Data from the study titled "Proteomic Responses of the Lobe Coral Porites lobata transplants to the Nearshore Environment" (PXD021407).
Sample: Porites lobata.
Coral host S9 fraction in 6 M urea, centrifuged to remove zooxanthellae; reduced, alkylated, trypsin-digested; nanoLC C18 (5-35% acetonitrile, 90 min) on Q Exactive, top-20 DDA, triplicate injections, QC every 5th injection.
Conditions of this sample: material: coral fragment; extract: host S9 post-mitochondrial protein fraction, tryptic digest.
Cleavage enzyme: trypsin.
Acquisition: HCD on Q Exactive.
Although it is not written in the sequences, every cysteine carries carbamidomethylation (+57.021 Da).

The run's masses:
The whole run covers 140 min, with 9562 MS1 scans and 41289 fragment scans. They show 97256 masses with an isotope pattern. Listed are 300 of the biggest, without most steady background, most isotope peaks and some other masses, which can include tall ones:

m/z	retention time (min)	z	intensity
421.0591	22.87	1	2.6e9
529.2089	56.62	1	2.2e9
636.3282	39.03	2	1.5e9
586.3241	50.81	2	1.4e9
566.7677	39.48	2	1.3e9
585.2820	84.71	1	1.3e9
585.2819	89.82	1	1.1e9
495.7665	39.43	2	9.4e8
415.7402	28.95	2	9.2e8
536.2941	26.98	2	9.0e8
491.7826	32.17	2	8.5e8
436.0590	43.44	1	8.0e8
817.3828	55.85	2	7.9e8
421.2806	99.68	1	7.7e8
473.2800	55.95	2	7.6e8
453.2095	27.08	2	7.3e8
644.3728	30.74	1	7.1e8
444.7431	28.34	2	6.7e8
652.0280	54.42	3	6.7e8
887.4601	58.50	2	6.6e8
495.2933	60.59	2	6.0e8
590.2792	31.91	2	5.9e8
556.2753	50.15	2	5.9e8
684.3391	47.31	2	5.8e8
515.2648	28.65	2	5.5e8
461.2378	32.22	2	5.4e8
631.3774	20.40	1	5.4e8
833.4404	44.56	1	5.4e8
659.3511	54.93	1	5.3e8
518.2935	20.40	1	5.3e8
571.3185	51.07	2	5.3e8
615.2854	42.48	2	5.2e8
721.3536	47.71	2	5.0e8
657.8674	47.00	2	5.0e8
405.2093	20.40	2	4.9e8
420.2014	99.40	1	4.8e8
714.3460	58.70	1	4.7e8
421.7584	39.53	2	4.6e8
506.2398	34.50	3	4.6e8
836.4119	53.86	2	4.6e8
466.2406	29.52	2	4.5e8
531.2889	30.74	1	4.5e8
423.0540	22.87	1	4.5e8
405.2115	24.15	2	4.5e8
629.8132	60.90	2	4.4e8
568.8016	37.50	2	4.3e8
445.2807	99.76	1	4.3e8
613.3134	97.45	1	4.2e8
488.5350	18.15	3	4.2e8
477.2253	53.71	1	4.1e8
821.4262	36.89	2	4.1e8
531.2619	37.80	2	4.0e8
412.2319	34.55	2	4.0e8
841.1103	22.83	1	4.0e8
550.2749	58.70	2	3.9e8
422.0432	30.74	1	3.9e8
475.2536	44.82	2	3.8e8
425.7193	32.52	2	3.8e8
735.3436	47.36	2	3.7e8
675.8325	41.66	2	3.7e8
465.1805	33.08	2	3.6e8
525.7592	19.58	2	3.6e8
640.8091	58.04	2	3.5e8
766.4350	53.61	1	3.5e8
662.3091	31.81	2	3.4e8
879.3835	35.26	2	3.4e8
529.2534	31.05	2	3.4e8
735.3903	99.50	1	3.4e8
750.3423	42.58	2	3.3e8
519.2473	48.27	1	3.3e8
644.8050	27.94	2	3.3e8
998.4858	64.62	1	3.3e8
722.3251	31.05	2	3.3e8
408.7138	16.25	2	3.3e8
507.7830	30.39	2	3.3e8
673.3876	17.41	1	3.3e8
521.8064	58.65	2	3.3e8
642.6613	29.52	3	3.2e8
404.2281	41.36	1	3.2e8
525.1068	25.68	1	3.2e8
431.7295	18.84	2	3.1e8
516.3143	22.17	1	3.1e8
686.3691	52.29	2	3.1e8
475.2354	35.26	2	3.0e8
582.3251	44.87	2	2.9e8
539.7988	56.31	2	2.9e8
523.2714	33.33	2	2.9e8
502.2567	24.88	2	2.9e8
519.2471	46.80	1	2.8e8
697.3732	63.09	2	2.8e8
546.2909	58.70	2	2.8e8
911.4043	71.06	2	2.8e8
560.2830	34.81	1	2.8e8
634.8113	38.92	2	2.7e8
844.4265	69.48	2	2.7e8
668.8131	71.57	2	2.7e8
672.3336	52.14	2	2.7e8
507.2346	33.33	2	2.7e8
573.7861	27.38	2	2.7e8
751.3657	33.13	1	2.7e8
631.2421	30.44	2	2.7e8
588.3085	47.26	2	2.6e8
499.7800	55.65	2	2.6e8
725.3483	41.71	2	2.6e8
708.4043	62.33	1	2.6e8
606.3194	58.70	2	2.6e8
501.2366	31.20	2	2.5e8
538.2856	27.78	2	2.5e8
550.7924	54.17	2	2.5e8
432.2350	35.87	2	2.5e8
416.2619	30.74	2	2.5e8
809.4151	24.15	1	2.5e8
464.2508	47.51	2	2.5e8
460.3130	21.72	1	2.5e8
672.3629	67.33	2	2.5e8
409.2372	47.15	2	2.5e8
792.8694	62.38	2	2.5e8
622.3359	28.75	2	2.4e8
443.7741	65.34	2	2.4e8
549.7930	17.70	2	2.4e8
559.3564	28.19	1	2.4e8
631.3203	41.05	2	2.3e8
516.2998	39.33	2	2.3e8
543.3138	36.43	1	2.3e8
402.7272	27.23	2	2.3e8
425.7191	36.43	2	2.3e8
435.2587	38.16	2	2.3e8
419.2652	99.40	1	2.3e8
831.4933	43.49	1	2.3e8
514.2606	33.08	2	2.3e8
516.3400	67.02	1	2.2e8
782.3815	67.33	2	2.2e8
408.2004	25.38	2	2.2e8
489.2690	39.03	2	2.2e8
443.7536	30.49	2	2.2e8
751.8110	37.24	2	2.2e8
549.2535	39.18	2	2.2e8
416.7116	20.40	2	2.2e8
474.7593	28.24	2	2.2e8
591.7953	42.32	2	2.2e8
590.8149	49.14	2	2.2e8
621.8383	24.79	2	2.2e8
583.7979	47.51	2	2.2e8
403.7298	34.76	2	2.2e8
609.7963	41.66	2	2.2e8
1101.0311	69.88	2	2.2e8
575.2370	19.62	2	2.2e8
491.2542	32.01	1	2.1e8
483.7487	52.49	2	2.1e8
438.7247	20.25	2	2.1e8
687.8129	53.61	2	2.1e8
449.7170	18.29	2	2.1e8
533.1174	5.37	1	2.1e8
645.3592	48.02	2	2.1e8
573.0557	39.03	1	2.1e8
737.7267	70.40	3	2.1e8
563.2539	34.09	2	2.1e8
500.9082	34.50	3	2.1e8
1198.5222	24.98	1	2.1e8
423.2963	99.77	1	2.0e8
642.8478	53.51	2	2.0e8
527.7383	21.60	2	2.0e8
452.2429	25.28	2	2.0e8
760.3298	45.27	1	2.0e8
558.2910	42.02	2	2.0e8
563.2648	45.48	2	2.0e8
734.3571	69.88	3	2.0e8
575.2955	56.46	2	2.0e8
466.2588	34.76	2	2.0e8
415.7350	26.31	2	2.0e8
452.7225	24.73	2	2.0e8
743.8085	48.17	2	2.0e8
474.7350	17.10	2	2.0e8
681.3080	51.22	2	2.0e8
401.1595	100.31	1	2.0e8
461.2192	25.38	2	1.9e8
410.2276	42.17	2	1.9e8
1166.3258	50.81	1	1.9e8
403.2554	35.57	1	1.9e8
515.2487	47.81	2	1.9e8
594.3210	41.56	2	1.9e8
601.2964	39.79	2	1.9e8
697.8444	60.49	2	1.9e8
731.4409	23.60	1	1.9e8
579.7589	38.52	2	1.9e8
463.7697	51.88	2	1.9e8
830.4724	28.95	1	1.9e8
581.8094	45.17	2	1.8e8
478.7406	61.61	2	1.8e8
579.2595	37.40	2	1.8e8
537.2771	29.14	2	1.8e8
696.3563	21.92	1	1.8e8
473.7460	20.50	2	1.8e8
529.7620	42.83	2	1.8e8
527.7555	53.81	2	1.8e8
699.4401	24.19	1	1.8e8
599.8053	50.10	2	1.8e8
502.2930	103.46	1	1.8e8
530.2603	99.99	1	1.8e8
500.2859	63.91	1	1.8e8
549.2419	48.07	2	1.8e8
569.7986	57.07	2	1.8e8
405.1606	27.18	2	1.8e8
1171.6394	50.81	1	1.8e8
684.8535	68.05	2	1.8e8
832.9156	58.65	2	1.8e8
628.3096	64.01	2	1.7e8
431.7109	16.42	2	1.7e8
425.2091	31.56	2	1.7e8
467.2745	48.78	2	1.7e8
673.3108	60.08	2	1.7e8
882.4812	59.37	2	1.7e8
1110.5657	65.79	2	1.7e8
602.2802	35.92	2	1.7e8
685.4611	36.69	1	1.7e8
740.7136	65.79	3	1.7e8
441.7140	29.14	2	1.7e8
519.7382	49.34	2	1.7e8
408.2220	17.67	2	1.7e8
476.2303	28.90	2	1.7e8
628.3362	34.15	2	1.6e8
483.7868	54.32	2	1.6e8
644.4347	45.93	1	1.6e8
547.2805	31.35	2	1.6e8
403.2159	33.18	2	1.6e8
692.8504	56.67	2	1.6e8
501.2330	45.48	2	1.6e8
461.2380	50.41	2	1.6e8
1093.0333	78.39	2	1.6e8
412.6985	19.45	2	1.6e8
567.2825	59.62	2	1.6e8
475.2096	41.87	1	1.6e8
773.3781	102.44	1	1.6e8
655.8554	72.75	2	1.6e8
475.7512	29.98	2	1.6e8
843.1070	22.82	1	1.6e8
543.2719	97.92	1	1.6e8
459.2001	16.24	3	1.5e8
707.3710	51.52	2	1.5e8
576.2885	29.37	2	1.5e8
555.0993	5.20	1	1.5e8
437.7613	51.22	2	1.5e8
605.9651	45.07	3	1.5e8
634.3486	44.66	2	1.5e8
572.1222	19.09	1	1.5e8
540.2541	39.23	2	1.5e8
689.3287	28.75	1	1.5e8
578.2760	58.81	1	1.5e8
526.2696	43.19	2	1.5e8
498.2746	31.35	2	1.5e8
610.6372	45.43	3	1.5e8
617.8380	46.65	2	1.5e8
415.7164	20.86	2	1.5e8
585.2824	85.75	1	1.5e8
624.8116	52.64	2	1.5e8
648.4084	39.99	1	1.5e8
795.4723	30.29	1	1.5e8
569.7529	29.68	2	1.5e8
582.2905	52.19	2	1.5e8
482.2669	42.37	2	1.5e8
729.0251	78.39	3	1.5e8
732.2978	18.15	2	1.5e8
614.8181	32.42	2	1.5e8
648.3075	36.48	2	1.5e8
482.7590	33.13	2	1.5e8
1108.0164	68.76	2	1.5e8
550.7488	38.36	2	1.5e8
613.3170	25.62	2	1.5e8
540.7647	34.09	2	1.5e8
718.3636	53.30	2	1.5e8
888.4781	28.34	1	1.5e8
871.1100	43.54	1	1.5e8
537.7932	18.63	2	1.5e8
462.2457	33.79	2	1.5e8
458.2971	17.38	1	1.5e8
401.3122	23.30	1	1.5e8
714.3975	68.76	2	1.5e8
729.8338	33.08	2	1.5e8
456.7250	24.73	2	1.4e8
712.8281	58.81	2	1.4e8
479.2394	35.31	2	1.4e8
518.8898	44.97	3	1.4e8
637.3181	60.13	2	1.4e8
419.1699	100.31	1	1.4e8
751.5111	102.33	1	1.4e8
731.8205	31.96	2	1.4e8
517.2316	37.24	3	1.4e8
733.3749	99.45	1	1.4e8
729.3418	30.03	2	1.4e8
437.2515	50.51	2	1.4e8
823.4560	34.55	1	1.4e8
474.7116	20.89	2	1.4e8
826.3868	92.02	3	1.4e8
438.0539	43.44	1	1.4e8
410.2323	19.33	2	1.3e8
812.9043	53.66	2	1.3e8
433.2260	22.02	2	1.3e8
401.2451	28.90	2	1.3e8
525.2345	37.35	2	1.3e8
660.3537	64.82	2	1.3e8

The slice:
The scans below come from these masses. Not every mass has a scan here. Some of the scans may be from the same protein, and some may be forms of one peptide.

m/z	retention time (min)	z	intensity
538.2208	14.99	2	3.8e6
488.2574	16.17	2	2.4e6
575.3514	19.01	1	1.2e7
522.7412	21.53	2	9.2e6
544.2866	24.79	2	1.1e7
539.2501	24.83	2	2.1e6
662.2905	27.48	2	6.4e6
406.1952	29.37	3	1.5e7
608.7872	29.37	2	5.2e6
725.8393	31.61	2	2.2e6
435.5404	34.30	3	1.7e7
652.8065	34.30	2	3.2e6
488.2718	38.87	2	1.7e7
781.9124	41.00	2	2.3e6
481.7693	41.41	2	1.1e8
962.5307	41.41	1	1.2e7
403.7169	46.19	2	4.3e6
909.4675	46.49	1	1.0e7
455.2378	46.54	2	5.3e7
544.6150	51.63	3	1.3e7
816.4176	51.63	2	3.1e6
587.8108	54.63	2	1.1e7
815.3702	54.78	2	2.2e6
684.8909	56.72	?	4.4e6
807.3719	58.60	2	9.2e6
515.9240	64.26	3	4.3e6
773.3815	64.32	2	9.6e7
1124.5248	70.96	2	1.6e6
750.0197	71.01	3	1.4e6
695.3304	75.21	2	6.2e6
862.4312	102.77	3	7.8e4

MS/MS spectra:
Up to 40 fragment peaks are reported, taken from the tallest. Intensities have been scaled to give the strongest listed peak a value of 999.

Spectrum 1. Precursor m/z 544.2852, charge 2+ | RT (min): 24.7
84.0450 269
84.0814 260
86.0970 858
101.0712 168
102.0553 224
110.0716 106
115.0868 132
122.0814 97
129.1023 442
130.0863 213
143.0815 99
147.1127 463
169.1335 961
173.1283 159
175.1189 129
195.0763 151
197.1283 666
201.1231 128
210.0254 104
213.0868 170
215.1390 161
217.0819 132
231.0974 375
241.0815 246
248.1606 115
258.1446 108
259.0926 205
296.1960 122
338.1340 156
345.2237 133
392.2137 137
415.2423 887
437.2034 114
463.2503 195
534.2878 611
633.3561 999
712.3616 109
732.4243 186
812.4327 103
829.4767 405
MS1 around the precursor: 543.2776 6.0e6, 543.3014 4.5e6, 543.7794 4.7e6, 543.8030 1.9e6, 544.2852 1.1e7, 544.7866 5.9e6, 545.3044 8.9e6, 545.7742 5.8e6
Top candidate: EEPVVAAGSTK
Estimated probability: 0.99
Protein: Uncharacterized protein (PLOB_00002205, A0ABN8Q518)
Assignments: y7+ = 633.3561; internal-PV-CO = 169.1335; y9++ = 415.2423; internal-PV = 197.1283; y6+ = 534.2878; y1+ = 147.1127; y1-H2O+ = 129.1023; y9+ = 829.4767; a2+ = 231.0974; immonium E-H2O = 84.0450; immonium K-NH3 = 84.0814; b2-H2O+ = 241.0815; a1+ = 102.0553; y1-NH3+ = 130.0863; b2+ = 259.0926; y5+ = 463.2503; y8+ = 732.4243; b3-H2O+ = 338.1340; y4+ = 392.2137; internal-AA-CO = 115.0868; internal-PVV = 296.1960; y2+ = 248.1606; b4-H2O+ = 437.2034; internal-AA = 143.0815

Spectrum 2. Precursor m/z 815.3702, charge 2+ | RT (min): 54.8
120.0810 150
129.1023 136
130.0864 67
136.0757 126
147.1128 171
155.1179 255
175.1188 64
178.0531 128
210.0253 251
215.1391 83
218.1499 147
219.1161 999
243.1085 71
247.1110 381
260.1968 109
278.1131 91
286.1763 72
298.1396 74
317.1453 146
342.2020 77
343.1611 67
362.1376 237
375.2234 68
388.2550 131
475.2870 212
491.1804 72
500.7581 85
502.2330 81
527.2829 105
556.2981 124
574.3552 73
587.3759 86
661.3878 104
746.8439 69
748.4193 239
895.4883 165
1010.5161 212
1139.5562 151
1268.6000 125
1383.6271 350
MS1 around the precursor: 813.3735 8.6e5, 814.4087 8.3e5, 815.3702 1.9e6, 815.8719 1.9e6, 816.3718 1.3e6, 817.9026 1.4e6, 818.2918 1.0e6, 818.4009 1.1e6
Top candidate: M[Oxidation]VDEEDFSSVSGLAK
Estimated probability: 0.99
Protein: Uncharacterized protein (PLOB_00002205, A0ABN8Q518)
Assignments: a2+ = 219.1161; b2+ = 247.1110; y13+ = 1383.6271; y8+ = 748.4193; b3+ = 362.1376; y10+ = 1010.5161; y5+ = 475.2870; y1+ = 147.1128; y9+ = 895.4883; y11+ = 1139.5562; immonium F = 120.0810; y2+ = 218.1499; y1-H2O+ = 129.1023; y4+ = 388.2550; y12+ = 1268.6000; y7+ = 661.3878; b3-CH4SO+ = 298.1396; y6+ = 574.3552; b4+ = 491.1804; y1-NH3+ = 130.0864

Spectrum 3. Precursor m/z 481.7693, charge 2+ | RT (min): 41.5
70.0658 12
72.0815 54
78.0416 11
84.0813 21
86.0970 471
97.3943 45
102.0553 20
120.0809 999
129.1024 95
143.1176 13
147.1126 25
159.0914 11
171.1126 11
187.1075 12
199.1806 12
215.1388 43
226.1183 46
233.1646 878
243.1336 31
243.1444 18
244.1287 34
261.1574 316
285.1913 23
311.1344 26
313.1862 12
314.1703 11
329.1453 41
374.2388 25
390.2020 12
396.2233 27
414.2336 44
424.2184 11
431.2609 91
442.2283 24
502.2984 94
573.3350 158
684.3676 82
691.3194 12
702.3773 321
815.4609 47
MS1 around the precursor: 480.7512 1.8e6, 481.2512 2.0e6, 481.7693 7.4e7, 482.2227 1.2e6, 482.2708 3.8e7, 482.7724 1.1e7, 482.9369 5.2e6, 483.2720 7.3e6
Top candidate: FLEAAGINK
Estimated probability: 0.99
Protein: Arginine kinase (PLOB_00011078, A0ABN8QZ33)
Assignments: immonium F = 120.0809; a2+ = 233.1646; immonium L/I = 86.0970; b7+ = 702.3773; b2+ = 261.1574; y6+ = 573.3350; y1-H2O+ = 129.1024; y5+ = 502.2984; y4+ = 431.2609; b7-H2O+ = 684.3676; y8+ = 815.4609; y4-NH3+ = 414.2336; internal-LE-CO = 215.1388; internal-EAAG = 329.1453; y2-NH3+ = 244.1287; internal-LE = 243.1336; y1+ = 147.1126; y3+ = 374.2388; immonium K-NH3 = 84.0813; immonium E = 102.0553; y2-H2O+ = 243.1444; internal-GI-CO = 143.1176; b3+ = 390.2020; internal-AAGI = 313.1862; internal-LEA = 314.1703; internal-GI = 171.1126

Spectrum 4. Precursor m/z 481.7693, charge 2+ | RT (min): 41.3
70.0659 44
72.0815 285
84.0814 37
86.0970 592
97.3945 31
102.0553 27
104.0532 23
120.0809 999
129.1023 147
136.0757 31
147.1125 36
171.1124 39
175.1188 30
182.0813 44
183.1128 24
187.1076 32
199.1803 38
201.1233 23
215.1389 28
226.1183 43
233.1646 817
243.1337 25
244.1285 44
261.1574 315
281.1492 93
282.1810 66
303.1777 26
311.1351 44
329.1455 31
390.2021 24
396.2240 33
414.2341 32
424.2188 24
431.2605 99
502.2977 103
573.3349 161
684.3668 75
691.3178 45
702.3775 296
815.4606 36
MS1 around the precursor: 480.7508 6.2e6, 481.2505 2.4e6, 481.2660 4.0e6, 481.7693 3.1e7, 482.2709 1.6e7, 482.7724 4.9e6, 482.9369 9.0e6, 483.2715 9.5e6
The same precursor as scan 3 and at about the same time. The peaks in common include scan 3's b2+, b3+, b7+, y1+, y4+, y5+, y6+ and y8+.
Top candidate: FLEAAGINK
Estimated probability: 0.99
Protein: Arginine kinase (PLOB_00011078, A0ABN8QZ33)
Assignments: immonium F = 120.0809; a2+ = 233.1646; immonium L/I = 86.0970; b2+ = 261.1574; b7+ = 702.3775; y6+ = 573.3349; y1-H2O+ = 129.1023; y5+ = 502.2977; y4+ = 431.2605; b7-H2O+ = 684.3668; y2-NH3+ = 244.1285; internal-GI = 171.1124; immonium K-NH3 = 84.0814; y1+ = 147.1125; y8+ = 815.4606; y4-NH3+ = 414.2341; internal-EAAG = 329.1455; internal-LE-CO = 215.1389; immonium E = 102.0553; internal-LE = 243.1337; b3+ = 390.2021

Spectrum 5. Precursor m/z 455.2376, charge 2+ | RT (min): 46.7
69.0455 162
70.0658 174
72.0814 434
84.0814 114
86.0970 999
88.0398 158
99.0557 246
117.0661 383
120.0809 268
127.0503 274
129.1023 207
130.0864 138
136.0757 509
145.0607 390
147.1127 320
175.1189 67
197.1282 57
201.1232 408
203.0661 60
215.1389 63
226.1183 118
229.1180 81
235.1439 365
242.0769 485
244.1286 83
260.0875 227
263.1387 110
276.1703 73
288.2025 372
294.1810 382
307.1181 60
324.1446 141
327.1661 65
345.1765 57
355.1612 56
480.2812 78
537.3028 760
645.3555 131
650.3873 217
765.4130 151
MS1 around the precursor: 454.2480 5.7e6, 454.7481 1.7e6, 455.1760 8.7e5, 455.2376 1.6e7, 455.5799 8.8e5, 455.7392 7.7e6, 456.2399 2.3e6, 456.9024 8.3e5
Top candidate: GSDIGSVFK
Estimated probability: 0.99
Protein: Arginine kinase (PLOB_00011078, A0ABN8QZ33)
Assignments: immonium L/I = 86.0970; y5+ = 537.3028; b3-H2O+ = 242.0769; immonium V = 72.0814; internal-DI-CO = 201.1232; b2+ = 145.0607; a2+ = 117.0661; y2+ = 294.1810; y1+ = 147.1127; b2-H2O+ = 127.0503; immonium F = 120.0809; b3+ = 260.0875; y6+ = 650.3873; y1-H2O+ = 129.1023; immonium D = 88.0398; y7+ = 765.4130; y1-NH3+ = 130.0864; internal-GSV-H2O = 226.1183; immonium K-NH3 = 84.0814; internal-GSV = 244.1286; internal-DI = 229.1180; y4+ = 480.2812; y2-H2O+ = 276.1703; internal-SD = 203.0661; b4-H2O+ = 355.1612

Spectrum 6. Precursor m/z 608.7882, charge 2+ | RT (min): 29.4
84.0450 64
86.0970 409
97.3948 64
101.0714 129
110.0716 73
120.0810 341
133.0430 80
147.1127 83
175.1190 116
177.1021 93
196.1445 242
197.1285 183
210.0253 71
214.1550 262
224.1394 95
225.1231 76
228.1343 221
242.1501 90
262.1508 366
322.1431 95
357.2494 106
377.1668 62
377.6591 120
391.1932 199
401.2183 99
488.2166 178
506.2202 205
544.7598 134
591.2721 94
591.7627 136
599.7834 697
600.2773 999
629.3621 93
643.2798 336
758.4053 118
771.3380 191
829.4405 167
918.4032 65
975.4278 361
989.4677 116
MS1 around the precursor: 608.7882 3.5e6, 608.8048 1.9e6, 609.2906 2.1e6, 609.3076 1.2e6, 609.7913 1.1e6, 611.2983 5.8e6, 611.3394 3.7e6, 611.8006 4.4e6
Top candidate: QLGFQHDESR
Estimated probability: 0.99
Protein: Arginine kinase (PLOB_00011078, A0ABN8QZ33)
Assignments: parent-NH3++ = 600.2773; parent-H2O++ = 599.7834; immonium L/I = 86.0970; y2+ = 262.1508; y8+ = 975.4278; immonium F = 120.0810; y5+ = 643.2798; a2+ = 214.1550; y4+ = 506.2202; y3+ = 391.1932; y6+ = 771.3380; y8++ = 488.2166; y9++ = 544.7598; a1+ = 101.0714; y6-NH3++ = 377.6591; y1+ = 175.1190; b2-H2O+ = 224.1394; y5++ = 322.1431; b2+ = 242.1501; b2-NH3+ = 225.1231; immonium H = 110.0716; y7+ = 918.4032; immonium E-H2O = 84.0450; y6-H2O++ = 377.1668

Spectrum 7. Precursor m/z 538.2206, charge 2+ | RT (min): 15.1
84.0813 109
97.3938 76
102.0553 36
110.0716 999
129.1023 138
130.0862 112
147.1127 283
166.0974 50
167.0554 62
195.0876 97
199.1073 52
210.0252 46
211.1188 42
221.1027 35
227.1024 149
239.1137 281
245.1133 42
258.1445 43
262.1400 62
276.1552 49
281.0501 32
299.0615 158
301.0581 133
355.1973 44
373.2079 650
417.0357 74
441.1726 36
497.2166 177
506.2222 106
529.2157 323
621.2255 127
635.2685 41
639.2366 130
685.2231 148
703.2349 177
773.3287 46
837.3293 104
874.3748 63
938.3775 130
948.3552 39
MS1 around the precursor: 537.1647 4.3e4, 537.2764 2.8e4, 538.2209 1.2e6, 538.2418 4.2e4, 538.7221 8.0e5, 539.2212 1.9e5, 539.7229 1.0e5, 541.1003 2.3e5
Top candidate: HTSDM[Oxidation]DPEK
Estimated probability: 0.99
Protein: Arginine kinase (PLOB_00011078, A0ABN8QZ33)
Assignments: immonium H = 110.0716; y3+ = 373.2079; parent-H2O++ = 529.2157; y1+ = 147.1127; b2+ = 239.1137; b6+ = 703.2349; internal-PE = 227.1024; b6-H2O+ = 685.2231; y1-H2O+ = 129.1023; y8+ = 938.3775; b6-CH4SO+ = 639.2366; y1-NH3+ = 130.0862; immonium K-NH3 = 84.0813; parent-CH4SO++ = 506.2222; y7+ = 837.3293; y8-CH4SO+ = 874.3748; internal-PE-CO = 199.1073; y2+ = 276.1552; y7-CH4SO+ = 773.3287; y3-H2O+ = 355.1973; y2-H2O+ = 258.1445; a2+ = 211.1188; y5+ = 635.2685; immonium E = 102.0553; b4+ = 441.1726; b2-H2O+ = 221.1027

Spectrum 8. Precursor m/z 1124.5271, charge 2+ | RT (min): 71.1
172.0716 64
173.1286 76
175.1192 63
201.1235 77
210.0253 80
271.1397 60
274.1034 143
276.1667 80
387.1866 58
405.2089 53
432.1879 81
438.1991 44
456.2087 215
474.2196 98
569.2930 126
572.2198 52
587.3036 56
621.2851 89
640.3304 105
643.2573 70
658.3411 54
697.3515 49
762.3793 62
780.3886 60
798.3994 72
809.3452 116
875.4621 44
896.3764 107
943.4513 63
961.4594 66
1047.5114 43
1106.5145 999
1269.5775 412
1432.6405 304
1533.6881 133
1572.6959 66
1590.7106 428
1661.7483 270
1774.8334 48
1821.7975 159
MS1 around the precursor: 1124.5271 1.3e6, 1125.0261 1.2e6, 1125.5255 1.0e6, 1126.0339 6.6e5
Top candidate: SLTGDLAGTYYPLSGMSEETR
Estimated probability: 0.99
Protein: Arginine kinase (PLOB_00011078, A0ABN8QZ33)
Assignments: y10+ = 1106.5145; y14+ = 1590.7106; y11+ = 1269.5775; y12+ = 1432.6405; y15+ = 1661.7483; b5-H2O+ = 456.2087; internal-TGD = 274.1034; y13+ = 1533.6881; b6-H2O+ = 569.2930; y7+ = 809.3452; y8+ = 896.3764; b7-H2O+ = 640.3304; b5+ = 474.2196; y5+ = 621.2851; y2+ = 276.1667; b2+ = 201.1235; a2+ = 173.1286; b9-H2O+ = 798.3994; b10-H2O+ = 961.4594; y14-H2O+ = 1572.6959; y1+ = 175.1192; internal-LTGD = 387.1866; b6+ = 587.3036; b7+ = 658.3411; y3+ = 405.2089; b8-H2O+ = 697.3515; y16+ = 1774.8334

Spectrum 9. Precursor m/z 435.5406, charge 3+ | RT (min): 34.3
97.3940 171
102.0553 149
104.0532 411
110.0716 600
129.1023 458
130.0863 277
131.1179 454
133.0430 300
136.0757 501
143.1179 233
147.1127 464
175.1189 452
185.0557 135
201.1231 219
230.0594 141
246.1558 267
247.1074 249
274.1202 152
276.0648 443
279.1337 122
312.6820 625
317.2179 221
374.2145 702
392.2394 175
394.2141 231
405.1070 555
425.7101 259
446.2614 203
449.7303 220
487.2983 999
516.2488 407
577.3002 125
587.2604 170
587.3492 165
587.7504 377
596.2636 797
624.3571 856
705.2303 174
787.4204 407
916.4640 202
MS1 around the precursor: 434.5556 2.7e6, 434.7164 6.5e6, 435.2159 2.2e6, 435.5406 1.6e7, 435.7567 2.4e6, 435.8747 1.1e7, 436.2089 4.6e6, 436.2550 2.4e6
Top candidate: ICDEYHIQAR
Estimated probability: 0.99
Protein: Arginine kinase (PLOB_00011078, A0ABN8QZ33)
Assignments: y4+ = 487.2983; y5+ = 624.3571; y9++ = 596.2636; y3+ = 374.2145; y5++ = 312.6820; immonium H = 110.0716; internal-CDE = 405.1070; immonium Y = 136.0757; y1+ = 175.1189; internal-CD = 276.0648; y8++ = 516.2488; y6+ = 787.4204; y9-NH3++ = 587.7504; immonium C(cam) = 133.0430; y2+ = 246.1558; y6++ = 394.2141; y7-H2O++ = 449.7303; y7+ = 916.4640; y9-H2O++ = 587.2604; b2+ = 274.1202; immonium E = 102.0553

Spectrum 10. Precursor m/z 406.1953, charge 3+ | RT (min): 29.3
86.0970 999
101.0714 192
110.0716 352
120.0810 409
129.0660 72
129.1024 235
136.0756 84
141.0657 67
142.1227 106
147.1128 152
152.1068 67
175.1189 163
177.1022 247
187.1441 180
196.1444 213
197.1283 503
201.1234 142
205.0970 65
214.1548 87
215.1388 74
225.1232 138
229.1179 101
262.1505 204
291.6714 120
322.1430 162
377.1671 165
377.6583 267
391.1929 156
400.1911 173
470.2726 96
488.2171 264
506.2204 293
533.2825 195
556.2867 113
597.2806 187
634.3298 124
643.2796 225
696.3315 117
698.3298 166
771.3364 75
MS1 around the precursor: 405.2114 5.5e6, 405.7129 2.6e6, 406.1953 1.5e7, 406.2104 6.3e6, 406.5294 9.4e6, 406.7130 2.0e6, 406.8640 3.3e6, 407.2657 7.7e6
The same neutral mass as scan 6, at another charge and at about the same time. Shared peaks include scan 6's y1+, y2+, y3+, y4+, y5+, y5++, y6+ and y8++.
Top candidate: QLGFQHDESR
Estimated probability: 0.99
Protein: Arginine kinase (PLOB_00011078, A0ABN8QZ33)
Assignments: immonium L/I = 86.0970; immonium F = 120.0810; immonium H = 110.0716; y4+ = 506.2204; y6-NH3++ = 377.6583; y8++ = 488.2171; internal-GF-CO = 177.1022; y5+ = 643.2796; y2+ = 262.1505; a1+ = 101.0714; parent-H2O+++ = 400.1911; y6-H2O++ = 377.1671; y1+ = 175.1189; y5++ = 322.1430; y3+ = 391.1929; b2-NH3+ = 225.1232; b5-H2O+ = 556.2867; a2+ = 214.1548; y6+ = 771.3364; internal-GF = 205.0970

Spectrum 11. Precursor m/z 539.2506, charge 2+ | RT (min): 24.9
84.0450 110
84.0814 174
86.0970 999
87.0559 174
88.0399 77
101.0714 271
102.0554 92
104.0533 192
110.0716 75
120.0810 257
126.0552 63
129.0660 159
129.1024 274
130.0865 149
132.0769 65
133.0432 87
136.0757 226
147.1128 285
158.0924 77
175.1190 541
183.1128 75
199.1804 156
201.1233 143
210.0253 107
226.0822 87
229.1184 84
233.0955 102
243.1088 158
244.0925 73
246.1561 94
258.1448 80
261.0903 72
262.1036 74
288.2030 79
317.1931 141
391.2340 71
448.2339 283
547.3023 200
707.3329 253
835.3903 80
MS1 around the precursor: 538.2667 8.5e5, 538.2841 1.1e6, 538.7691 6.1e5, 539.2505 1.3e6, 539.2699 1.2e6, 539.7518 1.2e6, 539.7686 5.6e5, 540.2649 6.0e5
Top candidate: GANQCVMAAR
Estimated probability: 0.99
Protein: Ribokinase (PLOB_00047306, A0ABN8PT48)
Assignments: y1+ = 175.1190; y4+ = 448.2339; a2+ = 101.0714; y6+ = 707.3329; y5+ = 547.3023; immonium M = 104.0533; immonium N = 87.0559; b2+ = 129.0660; b3+ = 243.1088; y3+ = 317.1931; immonium Q-NH3 = 84.0450; y2+ = 246.1561; immonium C(cam) = 133.0432; b3-NH3+ = 226.0822; y7+ = 835.3903; y1-NH3+ = 158.0924

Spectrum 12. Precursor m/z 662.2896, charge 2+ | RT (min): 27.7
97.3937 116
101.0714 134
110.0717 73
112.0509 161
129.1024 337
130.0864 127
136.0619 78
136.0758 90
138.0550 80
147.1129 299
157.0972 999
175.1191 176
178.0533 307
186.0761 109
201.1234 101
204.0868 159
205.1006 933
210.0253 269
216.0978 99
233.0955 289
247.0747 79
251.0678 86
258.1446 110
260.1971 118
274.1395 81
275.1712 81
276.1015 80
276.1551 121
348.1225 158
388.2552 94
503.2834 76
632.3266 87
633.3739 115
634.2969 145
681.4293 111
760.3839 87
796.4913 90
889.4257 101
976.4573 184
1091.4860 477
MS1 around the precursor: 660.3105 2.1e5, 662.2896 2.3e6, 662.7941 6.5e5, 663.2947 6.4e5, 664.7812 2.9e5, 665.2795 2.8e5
Top candidate: TMDSEQEDLQK
Estimated probability: 0.99
Protein: Uncharacterized protein (PLOB_00002205, A0ABN8Q518)
Assignments: a2+ = 205.1006; y9+ = 1091.4860; y1-H2O+ = 129.1024; y1+ = 147.1129; b2+ = 233.0955; y8+ = 976.4573; b3+ = 348.1225; immonium Q = 101.0714; y1-NH3+ = 130.0864; y2-NH3+ = 258.1446; y7+ = 889.4257; y3+ = 388.2552; y6+ = 760.3839; y5+ = 632.3266; y2+ = 275.1712; internal-MD = 247.0747; y4+ = 503.2834

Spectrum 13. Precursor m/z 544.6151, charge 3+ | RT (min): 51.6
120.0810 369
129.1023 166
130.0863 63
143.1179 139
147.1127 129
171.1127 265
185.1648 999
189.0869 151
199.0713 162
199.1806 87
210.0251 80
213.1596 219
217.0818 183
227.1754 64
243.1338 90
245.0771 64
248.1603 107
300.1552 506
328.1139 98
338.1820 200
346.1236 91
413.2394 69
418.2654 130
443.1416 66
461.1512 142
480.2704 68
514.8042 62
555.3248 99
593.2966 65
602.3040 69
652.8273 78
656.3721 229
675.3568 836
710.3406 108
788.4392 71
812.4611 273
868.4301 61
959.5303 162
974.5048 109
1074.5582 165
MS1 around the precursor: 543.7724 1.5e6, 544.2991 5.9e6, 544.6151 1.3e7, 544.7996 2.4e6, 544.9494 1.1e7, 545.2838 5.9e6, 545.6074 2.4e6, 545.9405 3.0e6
Top candidate: LVDTEDFGVTHGLTK
Estimated probability: 0.99
Protein: Uncharacterized protein (PLOB_00002205, A0ABN8Q518)
Assignments: a2+ = 185.1648; immonium F = 120.0810; y8+ = 812.4611; internal-GL = 171.1127; y6+ = 656.3721; b2+ = 213.1596; internal-VTH = 338.1820; internal-DT = 217.0818; y1-H2O+ = 129.1023; y10+ = 1074.5582; internal-DT-H2O = 199.0713; y9+ = 959.5303; internal-DT-CO = 189.0869; internal-DTED = 461.1512; internal-GL-CO = 143.1179; y4+ = 418.2654; y1+ = 147.1127; y13++ = 710.3406; y2+ = 248.1603; y5+ = 555.3248; internal-DTE-H2O = 328.1139; internal-DTE = 346.1236; y12++ = 652.8273; y11++ = 602.3040; y9++ = 480.2704; y11-H2O++ = 593.2966; internal-ED = 245.0771; y1-NH3+ = 130.0863

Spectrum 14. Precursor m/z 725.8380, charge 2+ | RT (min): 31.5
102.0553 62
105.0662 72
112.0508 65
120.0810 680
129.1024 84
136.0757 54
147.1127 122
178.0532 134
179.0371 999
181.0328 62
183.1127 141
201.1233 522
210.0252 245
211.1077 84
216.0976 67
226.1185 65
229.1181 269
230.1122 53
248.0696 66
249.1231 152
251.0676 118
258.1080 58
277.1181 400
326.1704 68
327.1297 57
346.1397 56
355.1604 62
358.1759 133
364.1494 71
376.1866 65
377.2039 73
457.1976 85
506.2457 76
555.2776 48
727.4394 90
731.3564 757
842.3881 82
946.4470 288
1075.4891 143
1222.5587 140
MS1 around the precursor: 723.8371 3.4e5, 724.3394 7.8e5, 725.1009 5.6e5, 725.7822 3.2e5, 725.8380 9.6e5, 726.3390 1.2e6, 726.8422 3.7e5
Top candidate: EVFESQPQETEK
Estimated probability: 0.99
Protein: Uncharacterized protein (PLOB_00002205, A0ABN8Q518)
Assignments: y6+ = 731.3564; immonium F = 120.0810; a2+ = 201.1233; internal-FE = 277.1181; y8+ = 946.4470; b2+ = 229.1181; internal-FE-CO = 249.1231; y9+ = 1075.4891; y10+ = 1222.5587; b3-H2O+ = 358.1759; y1+ = 147.1127; y1-H2O+ = 129.1024; b2-H2O+ = 211.1077; y7-NH3+ = 842.3881; y4+ = 506.2457; y3+ = 377.2039; internal-FES = 364.1494; internal-SQ = 216.0976; internal-QP = 226.1185; b3+ = 376.1866; a1+ = 102.0553; internal-PQE = 355.1604; internal-QE = 258.1080; internal-FES-H2O = 346.1397; internal-QE-CO = 230.1122

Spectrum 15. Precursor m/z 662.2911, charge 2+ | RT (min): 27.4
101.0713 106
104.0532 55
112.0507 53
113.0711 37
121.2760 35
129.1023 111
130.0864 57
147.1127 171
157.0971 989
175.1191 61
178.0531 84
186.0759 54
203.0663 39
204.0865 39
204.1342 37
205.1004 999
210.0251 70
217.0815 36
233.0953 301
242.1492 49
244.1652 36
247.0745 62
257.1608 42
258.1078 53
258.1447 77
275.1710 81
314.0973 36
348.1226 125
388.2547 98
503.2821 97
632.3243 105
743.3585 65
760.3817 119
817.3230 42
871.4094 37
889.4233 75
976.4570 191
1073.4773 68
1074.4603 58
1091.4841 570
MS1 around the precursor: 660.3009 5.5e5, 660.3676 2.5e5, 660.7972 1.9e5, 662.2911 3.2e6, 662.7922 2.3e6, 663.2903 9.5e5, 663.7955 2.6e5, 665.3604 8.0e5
The same precursor as scan 12 and at about the same time. The peaks in common include scan 12's y2+, y3+, y4+, y5+, y6+, y7+, y8+ and y9+.
Top candidate: TMDSEQEDLQK
Estimated probability: 0.99
Protein: Uncharacterized protein (PLOB_00002205, A0ABN8Q518)
Assignments: a2+ = 205.1004; y9+ = 1091.4841; b2+ = 233.0953; y8+ = 976.4570; y1+ = 147.1127; b3+ = 348.1226; y6+ = 760.3817; y1-H2O+ = 129.1023; immonium Q = 101.0713; y5+ = 632.3243; y3+ = 388.2547; y4+ = 503.2821; y2+ = 275.1710; y2-NH3+ = 258.1447; y7+ = 889.4233; y9-H2O+ = 1073.4773; y6-NH3+ = 743.3585; internal-MD = 247.0745; y9-NH3+ = 1074.4603; y1-NH3+ = 130.0864; immonium M = 104.0532; internal-EQ = 258.1078; internal-LQ = 242.1492; y2-H2O+ = 257.1608; internal-DS = 203.0663; y7-H2O+ = 871.4094; internal-SE = 217.0815

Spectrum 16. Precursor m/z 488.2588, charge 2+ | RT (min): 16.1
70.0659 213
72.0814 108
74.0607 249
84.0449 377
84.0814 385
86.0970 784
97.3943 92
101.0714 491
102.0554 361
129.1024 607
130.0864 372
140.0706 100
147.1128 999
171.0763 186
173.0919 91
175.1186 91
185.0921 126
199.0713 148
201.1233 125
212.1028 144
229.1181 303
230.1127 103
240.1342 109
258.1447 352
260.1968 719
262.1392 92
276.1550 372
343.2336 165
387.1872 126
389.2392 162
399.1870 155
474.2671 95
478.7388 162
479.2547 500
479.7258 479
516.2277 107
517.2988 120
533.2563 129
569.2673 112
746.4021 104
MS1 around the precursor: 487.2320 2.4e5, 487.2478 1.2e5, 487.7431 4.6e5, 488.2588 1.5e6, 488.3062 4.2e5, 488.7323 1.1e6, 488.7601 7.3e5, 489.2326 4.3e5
Top candidate: QTTQQIEK
Estimated probability: 0.99
Protein: Uncharacterized protein (PLOB_00002205, A0ABN8Q518)
Assignments: y1+ = 147.1128; immonium L/I = 86.0970; y1-H2O+ = 129.1024; parent-H2O++ = 479.2547; a1+ = 101.0714; immonium K-NH3 = 84.0814; immonium E-H2O = 84.0449; y1-NH3+ = 130.0864; y2+ = 276.1550; immonium E = 102.0554; y2-H2O+ = 258.1447; immonium T = 74.0607; y3+ = 389.2392; b2-H2O+ = 212.1028; y4+ = 517.2988; b5-H2O+ = 569.2673; y6+ = 746.4021; b2+ = 230.1127

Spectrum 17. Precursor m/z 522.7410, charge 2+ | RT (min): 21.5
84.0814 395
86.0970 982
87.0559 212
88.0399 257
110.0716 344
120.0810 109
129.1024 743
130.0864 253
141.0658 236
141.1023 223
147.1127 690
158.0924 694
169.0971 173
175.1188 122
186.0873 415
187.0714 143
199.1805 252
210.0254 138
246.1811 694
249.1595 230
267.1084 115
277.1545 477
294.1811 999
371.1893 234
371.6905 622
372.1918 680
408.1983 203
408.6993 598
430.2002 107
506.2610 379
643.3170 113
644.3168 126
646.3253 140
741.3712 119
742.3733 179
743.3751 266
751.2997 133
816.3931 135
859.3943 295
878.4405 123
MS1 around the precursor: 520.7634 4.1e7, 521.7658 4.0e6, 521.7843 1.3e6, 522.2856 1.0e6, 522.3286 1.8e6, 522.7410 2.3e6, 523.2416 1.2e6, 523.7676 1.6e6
Top candidate: NASEHPDFK
Estimated probability: 0.99
Protein: Arginine kinase (PLOB_00011078, A0ABN8QZ33)
Assignments: y2+ = 294.1811; y1-H2O+ = 129.1024; a2+ = 158.0924; y1+ = 147.1127; y2-NH3+ = 277.1545; b2+ = 186.0873; immonium K-NH3 = 84.0814; y4+ = 506.2610; immonium H = 110.0716; y7+ = 859.3943; immonium D = 88.0399; y1-NH3+ = 130.0864; a1+ = 87.0559; b7+ = 751.2997; y5+ = 643.3170; immonium F = 120.0810; y7++ = 430.2002

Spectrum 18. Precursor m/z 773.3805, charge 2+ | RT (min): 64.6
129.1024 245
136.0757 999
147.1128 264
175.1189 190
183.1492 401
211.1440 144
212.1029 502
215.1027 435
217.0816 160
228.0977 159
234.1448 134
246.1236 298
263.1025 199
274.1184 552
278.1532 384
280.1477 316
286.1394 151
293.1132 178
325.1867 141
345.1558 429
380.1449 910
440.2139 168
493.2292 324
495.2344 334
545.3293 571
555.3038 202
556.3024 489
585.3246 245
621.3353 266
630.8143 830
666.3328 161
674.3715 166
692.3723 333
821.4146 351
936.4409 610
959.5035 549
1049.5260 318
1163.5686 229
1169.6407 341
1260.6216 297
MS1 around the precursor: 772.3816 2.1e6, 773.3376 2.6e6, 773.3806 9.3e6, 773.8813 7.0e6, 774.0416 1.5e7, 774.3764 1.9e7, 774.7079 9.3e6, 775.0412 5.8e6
Top candidate: VDAPNLDEAGEFIR
Estimated probability: 0.99
Protein: Arginine kinase (PLOB_00011078, A0ABN8QZ33)
Assignments: y11++ = 630.8143; y8+ = 936.4409; b2+ = 215.1027; y7+ = 821.4146; y6+ = 692.3723; y9+ = 1049.5260; y11+ = 1260.6216; y5+ = 621.3353; y10+ = 1163.5686; y1+ = 175.1189; internal-PNLD = 440.2139; y12++ = 666.3328; b3+ = 286.1394; internal-PNL = 325.1867

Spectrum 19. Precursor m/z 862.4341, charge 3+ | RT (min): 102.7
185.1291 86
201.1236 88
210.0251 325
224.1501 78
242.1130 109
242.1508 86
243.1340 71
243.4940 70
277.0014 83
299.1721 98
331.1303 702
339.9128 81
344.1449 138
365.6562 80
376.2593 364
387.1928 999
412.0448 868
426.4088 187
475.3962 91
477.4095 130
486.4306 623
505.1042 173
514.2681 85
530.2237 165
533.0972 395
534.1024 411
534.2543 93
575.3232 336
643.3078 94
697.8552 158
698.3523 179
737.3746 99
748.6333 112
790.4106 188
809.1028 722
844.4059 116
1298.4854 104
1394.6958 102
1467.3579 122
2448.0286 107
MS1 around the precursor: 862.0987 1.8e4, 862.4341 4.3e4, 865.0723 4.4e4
Top candidate: no confident match

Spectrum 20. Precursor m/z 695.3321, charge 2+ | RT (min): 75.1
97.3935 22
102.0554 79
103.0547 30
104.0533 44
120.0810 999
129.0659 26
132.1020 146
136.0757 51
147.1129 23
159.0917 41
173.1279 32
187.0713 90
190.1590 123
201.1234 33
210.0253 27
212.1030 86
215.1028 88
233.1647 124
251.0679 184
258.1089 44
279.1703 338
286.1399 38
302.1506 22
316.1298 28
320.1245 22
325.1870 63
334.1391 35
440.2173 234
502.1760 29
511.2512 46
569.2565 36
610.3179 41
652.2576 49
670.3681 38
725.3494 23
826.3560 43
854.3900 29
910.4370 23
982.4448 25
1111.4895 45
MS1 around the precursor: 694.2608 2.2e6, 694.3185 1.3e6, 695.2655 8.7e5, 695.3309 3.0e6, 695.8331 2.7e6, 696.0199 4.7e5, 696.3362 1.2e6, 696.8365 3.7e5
Top candidate: VDAPNLDEAGEFI
Estimated probability: 0.99
Protein: Arginine kinase (PLOB_00011078, A0ABN8QZ33)
Assignments: immonium F = 120.0810; y2+ = 279.1703; internal-PNLD = 440.2173; y1+ = 132.1020; internal-DA = 187.0713; b2+ = 215.1028; internal-PN = 212.1030; immonium E = 102.0554; internal-PNL = 325.1870; b11+ = 1111.4895; internal-EAG = 258.1089; b6+ = 610.3179; b3+ = 286.1399; internal-PNLDE = 569.2565; internal-GEF = 334.1391; b8+ = 854.3900; internal-GEF-H2O = 316.1298; internal-AG = 129.0659; b10+ = 982.4448; b7+ = 725.3494

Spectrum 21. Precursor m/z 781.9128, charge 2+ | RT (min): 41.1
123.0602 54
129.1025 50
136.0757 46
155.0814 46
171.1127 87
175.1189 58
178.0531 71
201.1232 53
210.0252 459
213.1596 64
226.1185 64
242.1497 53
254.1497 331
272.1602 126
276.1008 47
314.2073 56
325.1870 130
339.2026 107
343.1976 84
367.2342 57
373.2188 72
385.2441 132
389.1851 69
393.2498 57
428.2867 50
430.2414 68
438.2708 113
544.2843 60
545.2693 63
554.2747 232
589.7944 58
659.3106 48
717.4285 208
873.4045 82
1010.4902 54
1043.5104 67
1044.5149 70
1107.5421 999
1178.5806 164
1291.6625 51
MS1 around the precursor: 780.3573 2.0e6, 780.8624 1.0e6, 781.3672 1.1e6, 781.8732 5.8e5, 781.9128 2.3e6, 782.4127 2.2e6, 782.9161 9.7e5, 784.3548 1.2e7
Top candidate: ATVLAPGTQTSYPTR
Estimated probability: 0.90
Protein: Ribokinase (PLOB_00047306, A0ABN8PT48)
Assignments: y10+ = 1107.5421; b3-H2O+ = 254.1497; y10++ = 554.2747; y11+ = 1178.5806; b4+ = 385.2441; b3+ = 272.1602; b5-H2O+ = 438.2708; internal-LAPG = 339.2026; y3+ = 373.2188; internal-APG = 226.1185; internal-VL = 213.1596; y10-H2O++ = 545.2693; y1+ = 175.1189; y11++ = 589.7944; b4-H2O+ = 367.2342; internal-TVL = 314.2073; y9+ = 1010.4902; internal-TV = 201.1232; y12+ = 1291.6625; b2-H2O+ = 155.0814; immonium Y = 136.0757

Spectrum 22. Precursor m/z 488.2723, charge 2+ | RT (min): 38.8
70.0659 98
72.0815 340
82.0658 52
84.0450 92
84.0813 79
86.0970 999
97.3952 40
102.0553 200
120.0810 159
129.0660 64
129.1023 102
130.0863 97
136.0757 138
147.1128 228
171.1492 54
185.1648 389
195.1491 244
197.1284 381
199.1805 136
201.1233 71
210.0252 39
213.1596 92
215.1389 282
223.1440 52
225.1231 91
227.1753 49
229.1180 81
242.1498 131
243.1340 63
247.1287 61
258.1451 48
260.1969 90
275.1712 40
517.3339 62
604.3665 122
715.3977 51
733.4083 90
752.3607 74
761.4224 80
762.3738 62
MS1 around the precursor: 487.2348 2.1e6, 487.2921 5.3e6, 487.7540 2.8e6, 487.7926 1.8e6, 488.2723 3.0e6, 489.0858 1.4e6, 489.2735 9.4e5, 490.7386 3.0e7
Top candidate: EIESGSLIK
Estimated probability: 0.95
Protein: Uncharacterized protein (PLOB_00002205, A0ABN8Q518)
Assignments: immonium L/I = 86.0970; a2+ = 215.1389; y1+ = 147.1128; a1+ = 102.0553; internal-LI-CO = 199.1805; y6+ = 604.3665; y1-H2O+ = 129.1023; y1-NH3+ = 130.0863; immonium E-H2O = 84.0450; b2-H2O+ = 225.1231; y2+ = 260.1969; y7+ = 733.4083; immonium K-NH3 = 84.0813; internal-SL = 201.1233; b2+ = 243.1340; y5+ = 517.3339; y7-H2O+ = 715.3977; internal-LI = 227.1753; internal-GSL = 258.1451

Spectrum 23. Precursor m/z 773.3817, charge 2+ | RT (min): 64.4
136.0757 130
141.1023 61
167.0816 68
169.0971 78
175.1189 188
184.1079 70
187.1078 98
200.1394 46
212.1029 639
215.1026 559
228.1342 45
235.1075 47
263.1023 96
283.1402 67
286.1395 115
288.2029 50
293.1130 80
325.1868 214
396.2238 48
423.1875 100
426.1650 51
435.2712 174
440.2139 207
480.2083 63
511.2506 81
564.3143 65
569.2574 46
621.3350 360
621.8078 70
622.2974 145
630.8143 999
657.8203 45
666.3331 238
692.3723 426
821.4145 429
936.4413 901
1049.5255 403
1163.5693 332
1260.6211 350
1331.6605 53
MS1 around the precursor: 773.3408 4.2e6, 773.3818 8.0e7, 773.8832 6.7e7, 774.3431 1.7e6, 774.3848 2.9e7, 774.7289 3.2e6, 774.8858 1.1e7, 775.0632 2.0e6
Same precursor as scan 18 and at about the same time. The peaks in common include scan 18's y6+, y7+, y8+, y9+, y10+, y11+, y11++ and y12++.
Top candidate: VDAPNLDEAGEFIR
Estimated probability: 0.99
Protein: Arginine kinase (PLOB_00011078, A0ABN8QZ33)
Assignments: y11++ = 630.8143; y8+ = 936.4413; internal-PN = 212.1029; b2+ = 215.1026; y7+ = 821.4145; y6+ = 692.3723; y9+ = 1049.5255; y5+ = 621.3350; y11+ = 1260.6211; y10+ = 1163.5693; y12++ = 666.3331; internal-PNL = 325.1868; internal-PNLD = 440.2139; y1+ = 175.1189; y3+ = 435.2712; y11-NH3++ = 622.2974; b3+ = 286.1395; a2+ = 187.1078; internal-AP = 169.0971; internal-PN-CO = 184.1079; y11-H2O++ = 621.8078; internal-APN = 283.1402; y4+ = 564.3143; b5-NH3+ = 480.2083; internal-AP-CO = 141.1023; y12+ = 1331.6605; y2+ = 288.2029; internal-APNL = 396.2238; internal-NL-CO = 200.1394; internal-PNLDE = 569.2574; internal-NL = 228.1342; y12-NH3++ = 657.8203

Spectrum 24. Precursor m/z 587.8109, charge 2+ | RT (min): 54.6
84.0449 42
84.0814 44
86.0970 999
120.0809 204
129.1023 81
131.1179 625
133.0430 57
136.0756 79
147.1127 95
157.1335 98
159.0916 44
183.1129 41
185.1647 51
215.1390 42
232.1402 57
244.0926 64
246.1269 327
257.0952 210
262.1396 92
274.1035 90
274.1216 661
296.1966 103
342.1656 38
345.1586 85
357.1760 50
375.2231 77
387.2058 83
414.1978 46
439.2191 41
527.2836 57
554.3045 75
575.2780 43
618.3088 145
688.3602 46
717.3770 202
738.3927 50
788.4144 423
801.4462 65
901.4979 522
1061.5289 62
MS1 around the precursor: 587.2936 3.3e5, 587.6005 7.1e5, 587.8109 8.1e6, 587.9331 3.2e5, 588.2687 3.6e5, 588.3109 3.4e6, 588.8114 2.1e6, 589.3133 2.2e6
Top candidate: LCLAVNELDK
Estimated probability: 0.99
Protein: Arginine kinase (PLOB_00011078, A0ABN8QZ33)
Assignments: immonium L/I = 86.0970; b2+ = 274.1216; y8+ = 901.4979; y7+ = 788.4144; a2+ = 246.1269; y6+ = 717.3770; y5+ = 618.3088; y1+ = 147.1127; y2+ = 262.1396; internal-CLA = 345.1586; b3+ = 387.2058; y1-H2O+ = 129.1023; y3+ = 375.2231; internal-NE = 244.0926; y9+ = 1061.5289; immonium C(cam) = 133.0430; internal-NEL = 357.1760; internal-AVNE = 414.1978; immonium K-NH3 = 84.0814; immonium E-H2O = 84.0449

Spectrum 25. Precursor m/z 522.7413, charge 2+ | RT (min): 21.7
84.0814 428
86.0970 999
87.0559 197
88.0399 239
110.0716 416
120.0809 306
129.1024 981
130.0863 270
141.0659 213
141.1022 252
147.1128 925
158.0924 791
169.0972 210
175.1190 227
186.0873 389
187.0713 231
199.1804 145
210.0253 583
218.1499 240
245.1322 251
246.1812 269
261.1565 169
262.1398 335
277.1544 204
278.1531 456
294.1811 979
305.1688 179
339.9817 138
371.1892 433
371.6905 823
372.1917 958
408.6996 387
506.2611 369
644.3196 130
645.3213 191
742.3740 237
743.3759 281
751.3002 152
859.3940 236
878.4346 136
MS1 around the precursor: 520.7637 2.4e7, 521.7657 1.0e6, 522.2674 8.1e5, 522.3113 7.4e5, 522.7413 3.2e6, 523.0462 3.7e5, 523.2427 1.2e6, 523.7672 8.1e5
The same precursor as scan 17 and at about the same time. Recurring here: that scan's b2+, b7+, y1+, y2+, y4+ and y7+.
Top candidate: NASEHPDFK
Estimated probability: 0.98
Protein: Arginine kinase (PLOB_00011078, A0ABN8QZ33)
Assignments: y1-H2O+ = 129.1024; y2+ = 294.1811; y1+ = 147.1128; a2+ = 158.0924; immonium K-NH3 = 84.0814; immonium H = 110.0716; b2+ = 186.0873; y4+ = 506.2611; immonium F = 120.0809; y1-NH3+ = 130.0863; immonium D = 88.0399; y7+ = 859.3940; y2-NH3+ = 277.1544; a1+ = 87.0559; b7+ = 751.3002

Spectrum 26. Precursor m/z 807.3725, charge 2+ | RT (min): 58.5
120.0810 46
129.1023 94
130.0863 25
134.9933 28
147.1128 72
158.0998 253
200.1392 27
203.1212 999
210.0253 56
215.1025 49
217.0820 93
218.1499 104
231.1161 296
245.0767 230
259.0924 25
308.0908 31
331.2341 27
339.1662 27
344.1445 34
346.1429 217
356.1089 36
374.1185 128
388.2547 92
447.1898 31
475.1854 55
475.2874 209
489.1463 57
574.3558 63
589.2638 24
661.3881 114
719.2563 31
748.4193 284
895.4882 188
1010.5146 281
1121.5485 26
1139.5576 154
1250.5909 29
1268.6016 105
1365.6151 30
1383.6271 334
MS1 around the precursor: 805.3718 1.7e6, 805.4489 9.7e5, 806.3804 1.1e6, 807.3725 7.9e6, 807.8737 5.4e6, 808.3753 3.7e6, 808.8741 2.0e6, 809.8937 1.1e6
Compared with scan 2, this peptide measures about 16.00 Da lighter. Recurring here: scan 2's y6+, y7+, y8+, y9+, y10+, y11+, y12+ and y13+. Shifted by that mass: scan 2's b2+ to 231.1161, b3+ to 346.1429, b4+ to 475.1854.
Top candidate: MVDEEDFSSVSGLAK
Estimated probability: 0.99
Protein: Uncharacterized protein (PLOB_00002205, A0ABN8Q518)
Assignments: a2+ = 203.1212; y13+ = 1383.6271; b2+ = 231.1161; y8+ = 748.4193; y10+ = 1010.5146; internal-DE = 245.0767; b3+ = 346.1429; y5+ = 475.2874; y9+ = 895.4882; y11+ = 1139.5576; internal-DEE = 374.1185; y7+ = 661.3881; y12+ = 1268.6016; y2+ = 218.1499; y1-H2O+ = 129.1023; internal-DE-CO = 217.0820; y4+ = 388.2547; y1+ = 147.1128; y6+ = 574.3558; internal-DEED = 489.1463; b4+ = 475.1854; internal-VD = 215.1025; immonium F = 120.0810; internal-DEE-H2O = 356.1089; internal-VDE = 344.1445; a4+ = 447.1898; b6+ = 719.2563; y13-H2O+ = 1365.6151; y12-H2O+ = 1250.5909; y2-H2O+ = 200.1392; y3+ = 331.2341; y11-H2O+ = 1121.5485; y1-NH3+ = 130.0863; internal-EE = 259.0924

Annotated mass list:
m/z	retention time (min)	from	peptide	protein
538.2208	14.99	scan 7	HTSDM[Oxidation]DPEK	Arginine kinase (A0ABN8QZ33)
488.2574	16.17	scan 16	QTTQQIEK	Uncharacterized protein (A0ABN8Q518)
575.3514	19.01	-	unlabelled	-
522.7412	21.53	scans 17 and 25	NASEHPDFK	Arginine kinase (A0ABN8QZ33)
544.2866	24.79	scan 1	EEPVVAAGSTK	Uncharacterized protein (A0ABN8Q518)
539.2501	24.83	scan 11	GANQCVMAAR	Ribokinase (A0ABN8PT48)
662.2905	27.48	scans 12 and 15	TMDSEQEDLQK	Uncharacterized protein (A0ABN8Q518)
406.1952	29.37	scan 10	QLGFQHDESR	Arginine kinase (A0ABN8QZ33)
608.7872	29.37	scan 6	QLGFQHDESR	Arginine kinase (A0ABN8QZ33)
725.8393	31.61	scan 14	EVFESQPQETEK	Uncharacterized protein (A0ABN8Q518)
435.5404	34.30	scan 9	ICDEYHIQAR	Arginine kinase (A0ABN8QZ33)
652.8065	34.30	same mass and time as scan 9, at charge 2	ICDEYHIQAR	Arginine kinase (A0ABN8QZ33)
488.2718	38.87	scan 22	EIESGSLIK	Uncharacterized protein (A0ABN8Q518)
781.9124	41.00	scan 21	ATVLAPGTQTSYPTR	Ribokinase (A0ABN8PT48)
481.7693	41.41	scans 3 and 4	FLEAAGINK	Arginine kinase (A0ABN8QZ33)
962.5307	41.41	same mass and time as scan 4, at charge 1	FLEAAGINK	Arginine kinase (A0ABN8QZ33)
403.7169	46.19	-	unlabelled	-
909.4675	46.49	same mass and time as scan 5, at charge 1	GSDIGSVFK	Arginine kinase (A0ABN8QZ33)
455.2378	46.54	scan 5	GSDIGSVFK	Arginine kinase (A0ABN8QZ33)
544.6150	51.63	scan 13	LVDTEDFGVTHGLTK	Uncharacterized protein (A0ABN8Q518)
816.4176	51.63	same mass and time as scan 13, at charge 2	LVDTEDFGVTHGLTK	Uncharacterized protein (A0ABN8Q518)
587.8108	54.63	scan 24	LCLAVNELDK	Arginine kinase (A0ABN8QZ33)
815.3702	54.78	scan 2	M[Oxidation]VDEEDFSSVSGLAK	Uncharacterized protein (A0ABN8Q518)
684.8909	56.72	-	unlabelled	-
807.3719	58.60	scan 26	MVDEEDFSSVSGLAK	Uncharacterized protein (A0ABN8Q518)
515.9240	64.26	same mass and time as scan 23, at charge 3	VDAPNLDEAGEFIR	Arginine kinase (A0ABN8QZ33)
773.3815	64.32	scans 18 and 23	VDAPNLDEAGEFIR	Arginine kinase (A0ABN8QZ33)
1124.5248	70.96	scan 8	SLTGDLAGTYYPLSGMSEETR	Arginine kinase (A0ABN8QZ33)
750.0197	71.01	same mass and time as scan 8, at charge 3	SLTGDLAGTYYPLSGMSEETR	Arginine kinase (A0ABN8QZ33)
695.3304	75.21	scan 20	VDAPNLDEAGEFI	Arginine kinase (A0ABN8QZ33)
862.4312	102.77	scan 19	unlabelled	-

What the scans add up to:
- Scans 1, 2, 12, 13, 14, 15, 16, 22 and 26: 7 peptides of Uncharacterized protein (PLOB_00002205, A0ABN8Q518). These scans cover residues 80-91, 352-362, 381-391, 435-443, 448-470 and 480-494 of its 572 residues.
- Scans 3, 4, 5, 6, 7, 8, 9, 10, 17, 18, 20, 23, 24 and 25: 10 peptides of Arginine kinase (PLOB_00011078, A0ABN8QZ33). These scans cover residues 493-515, 552-572, 588-596, 630-638, 640-659, 683-691 and 693-702 of its 757 residues.
- Scans 11 and 21: 2 peptides of Ribokinase (PLOB_00047306, A0ABN8PT48). These scans cover residues 47-56 and 292-306 of its 326 residues.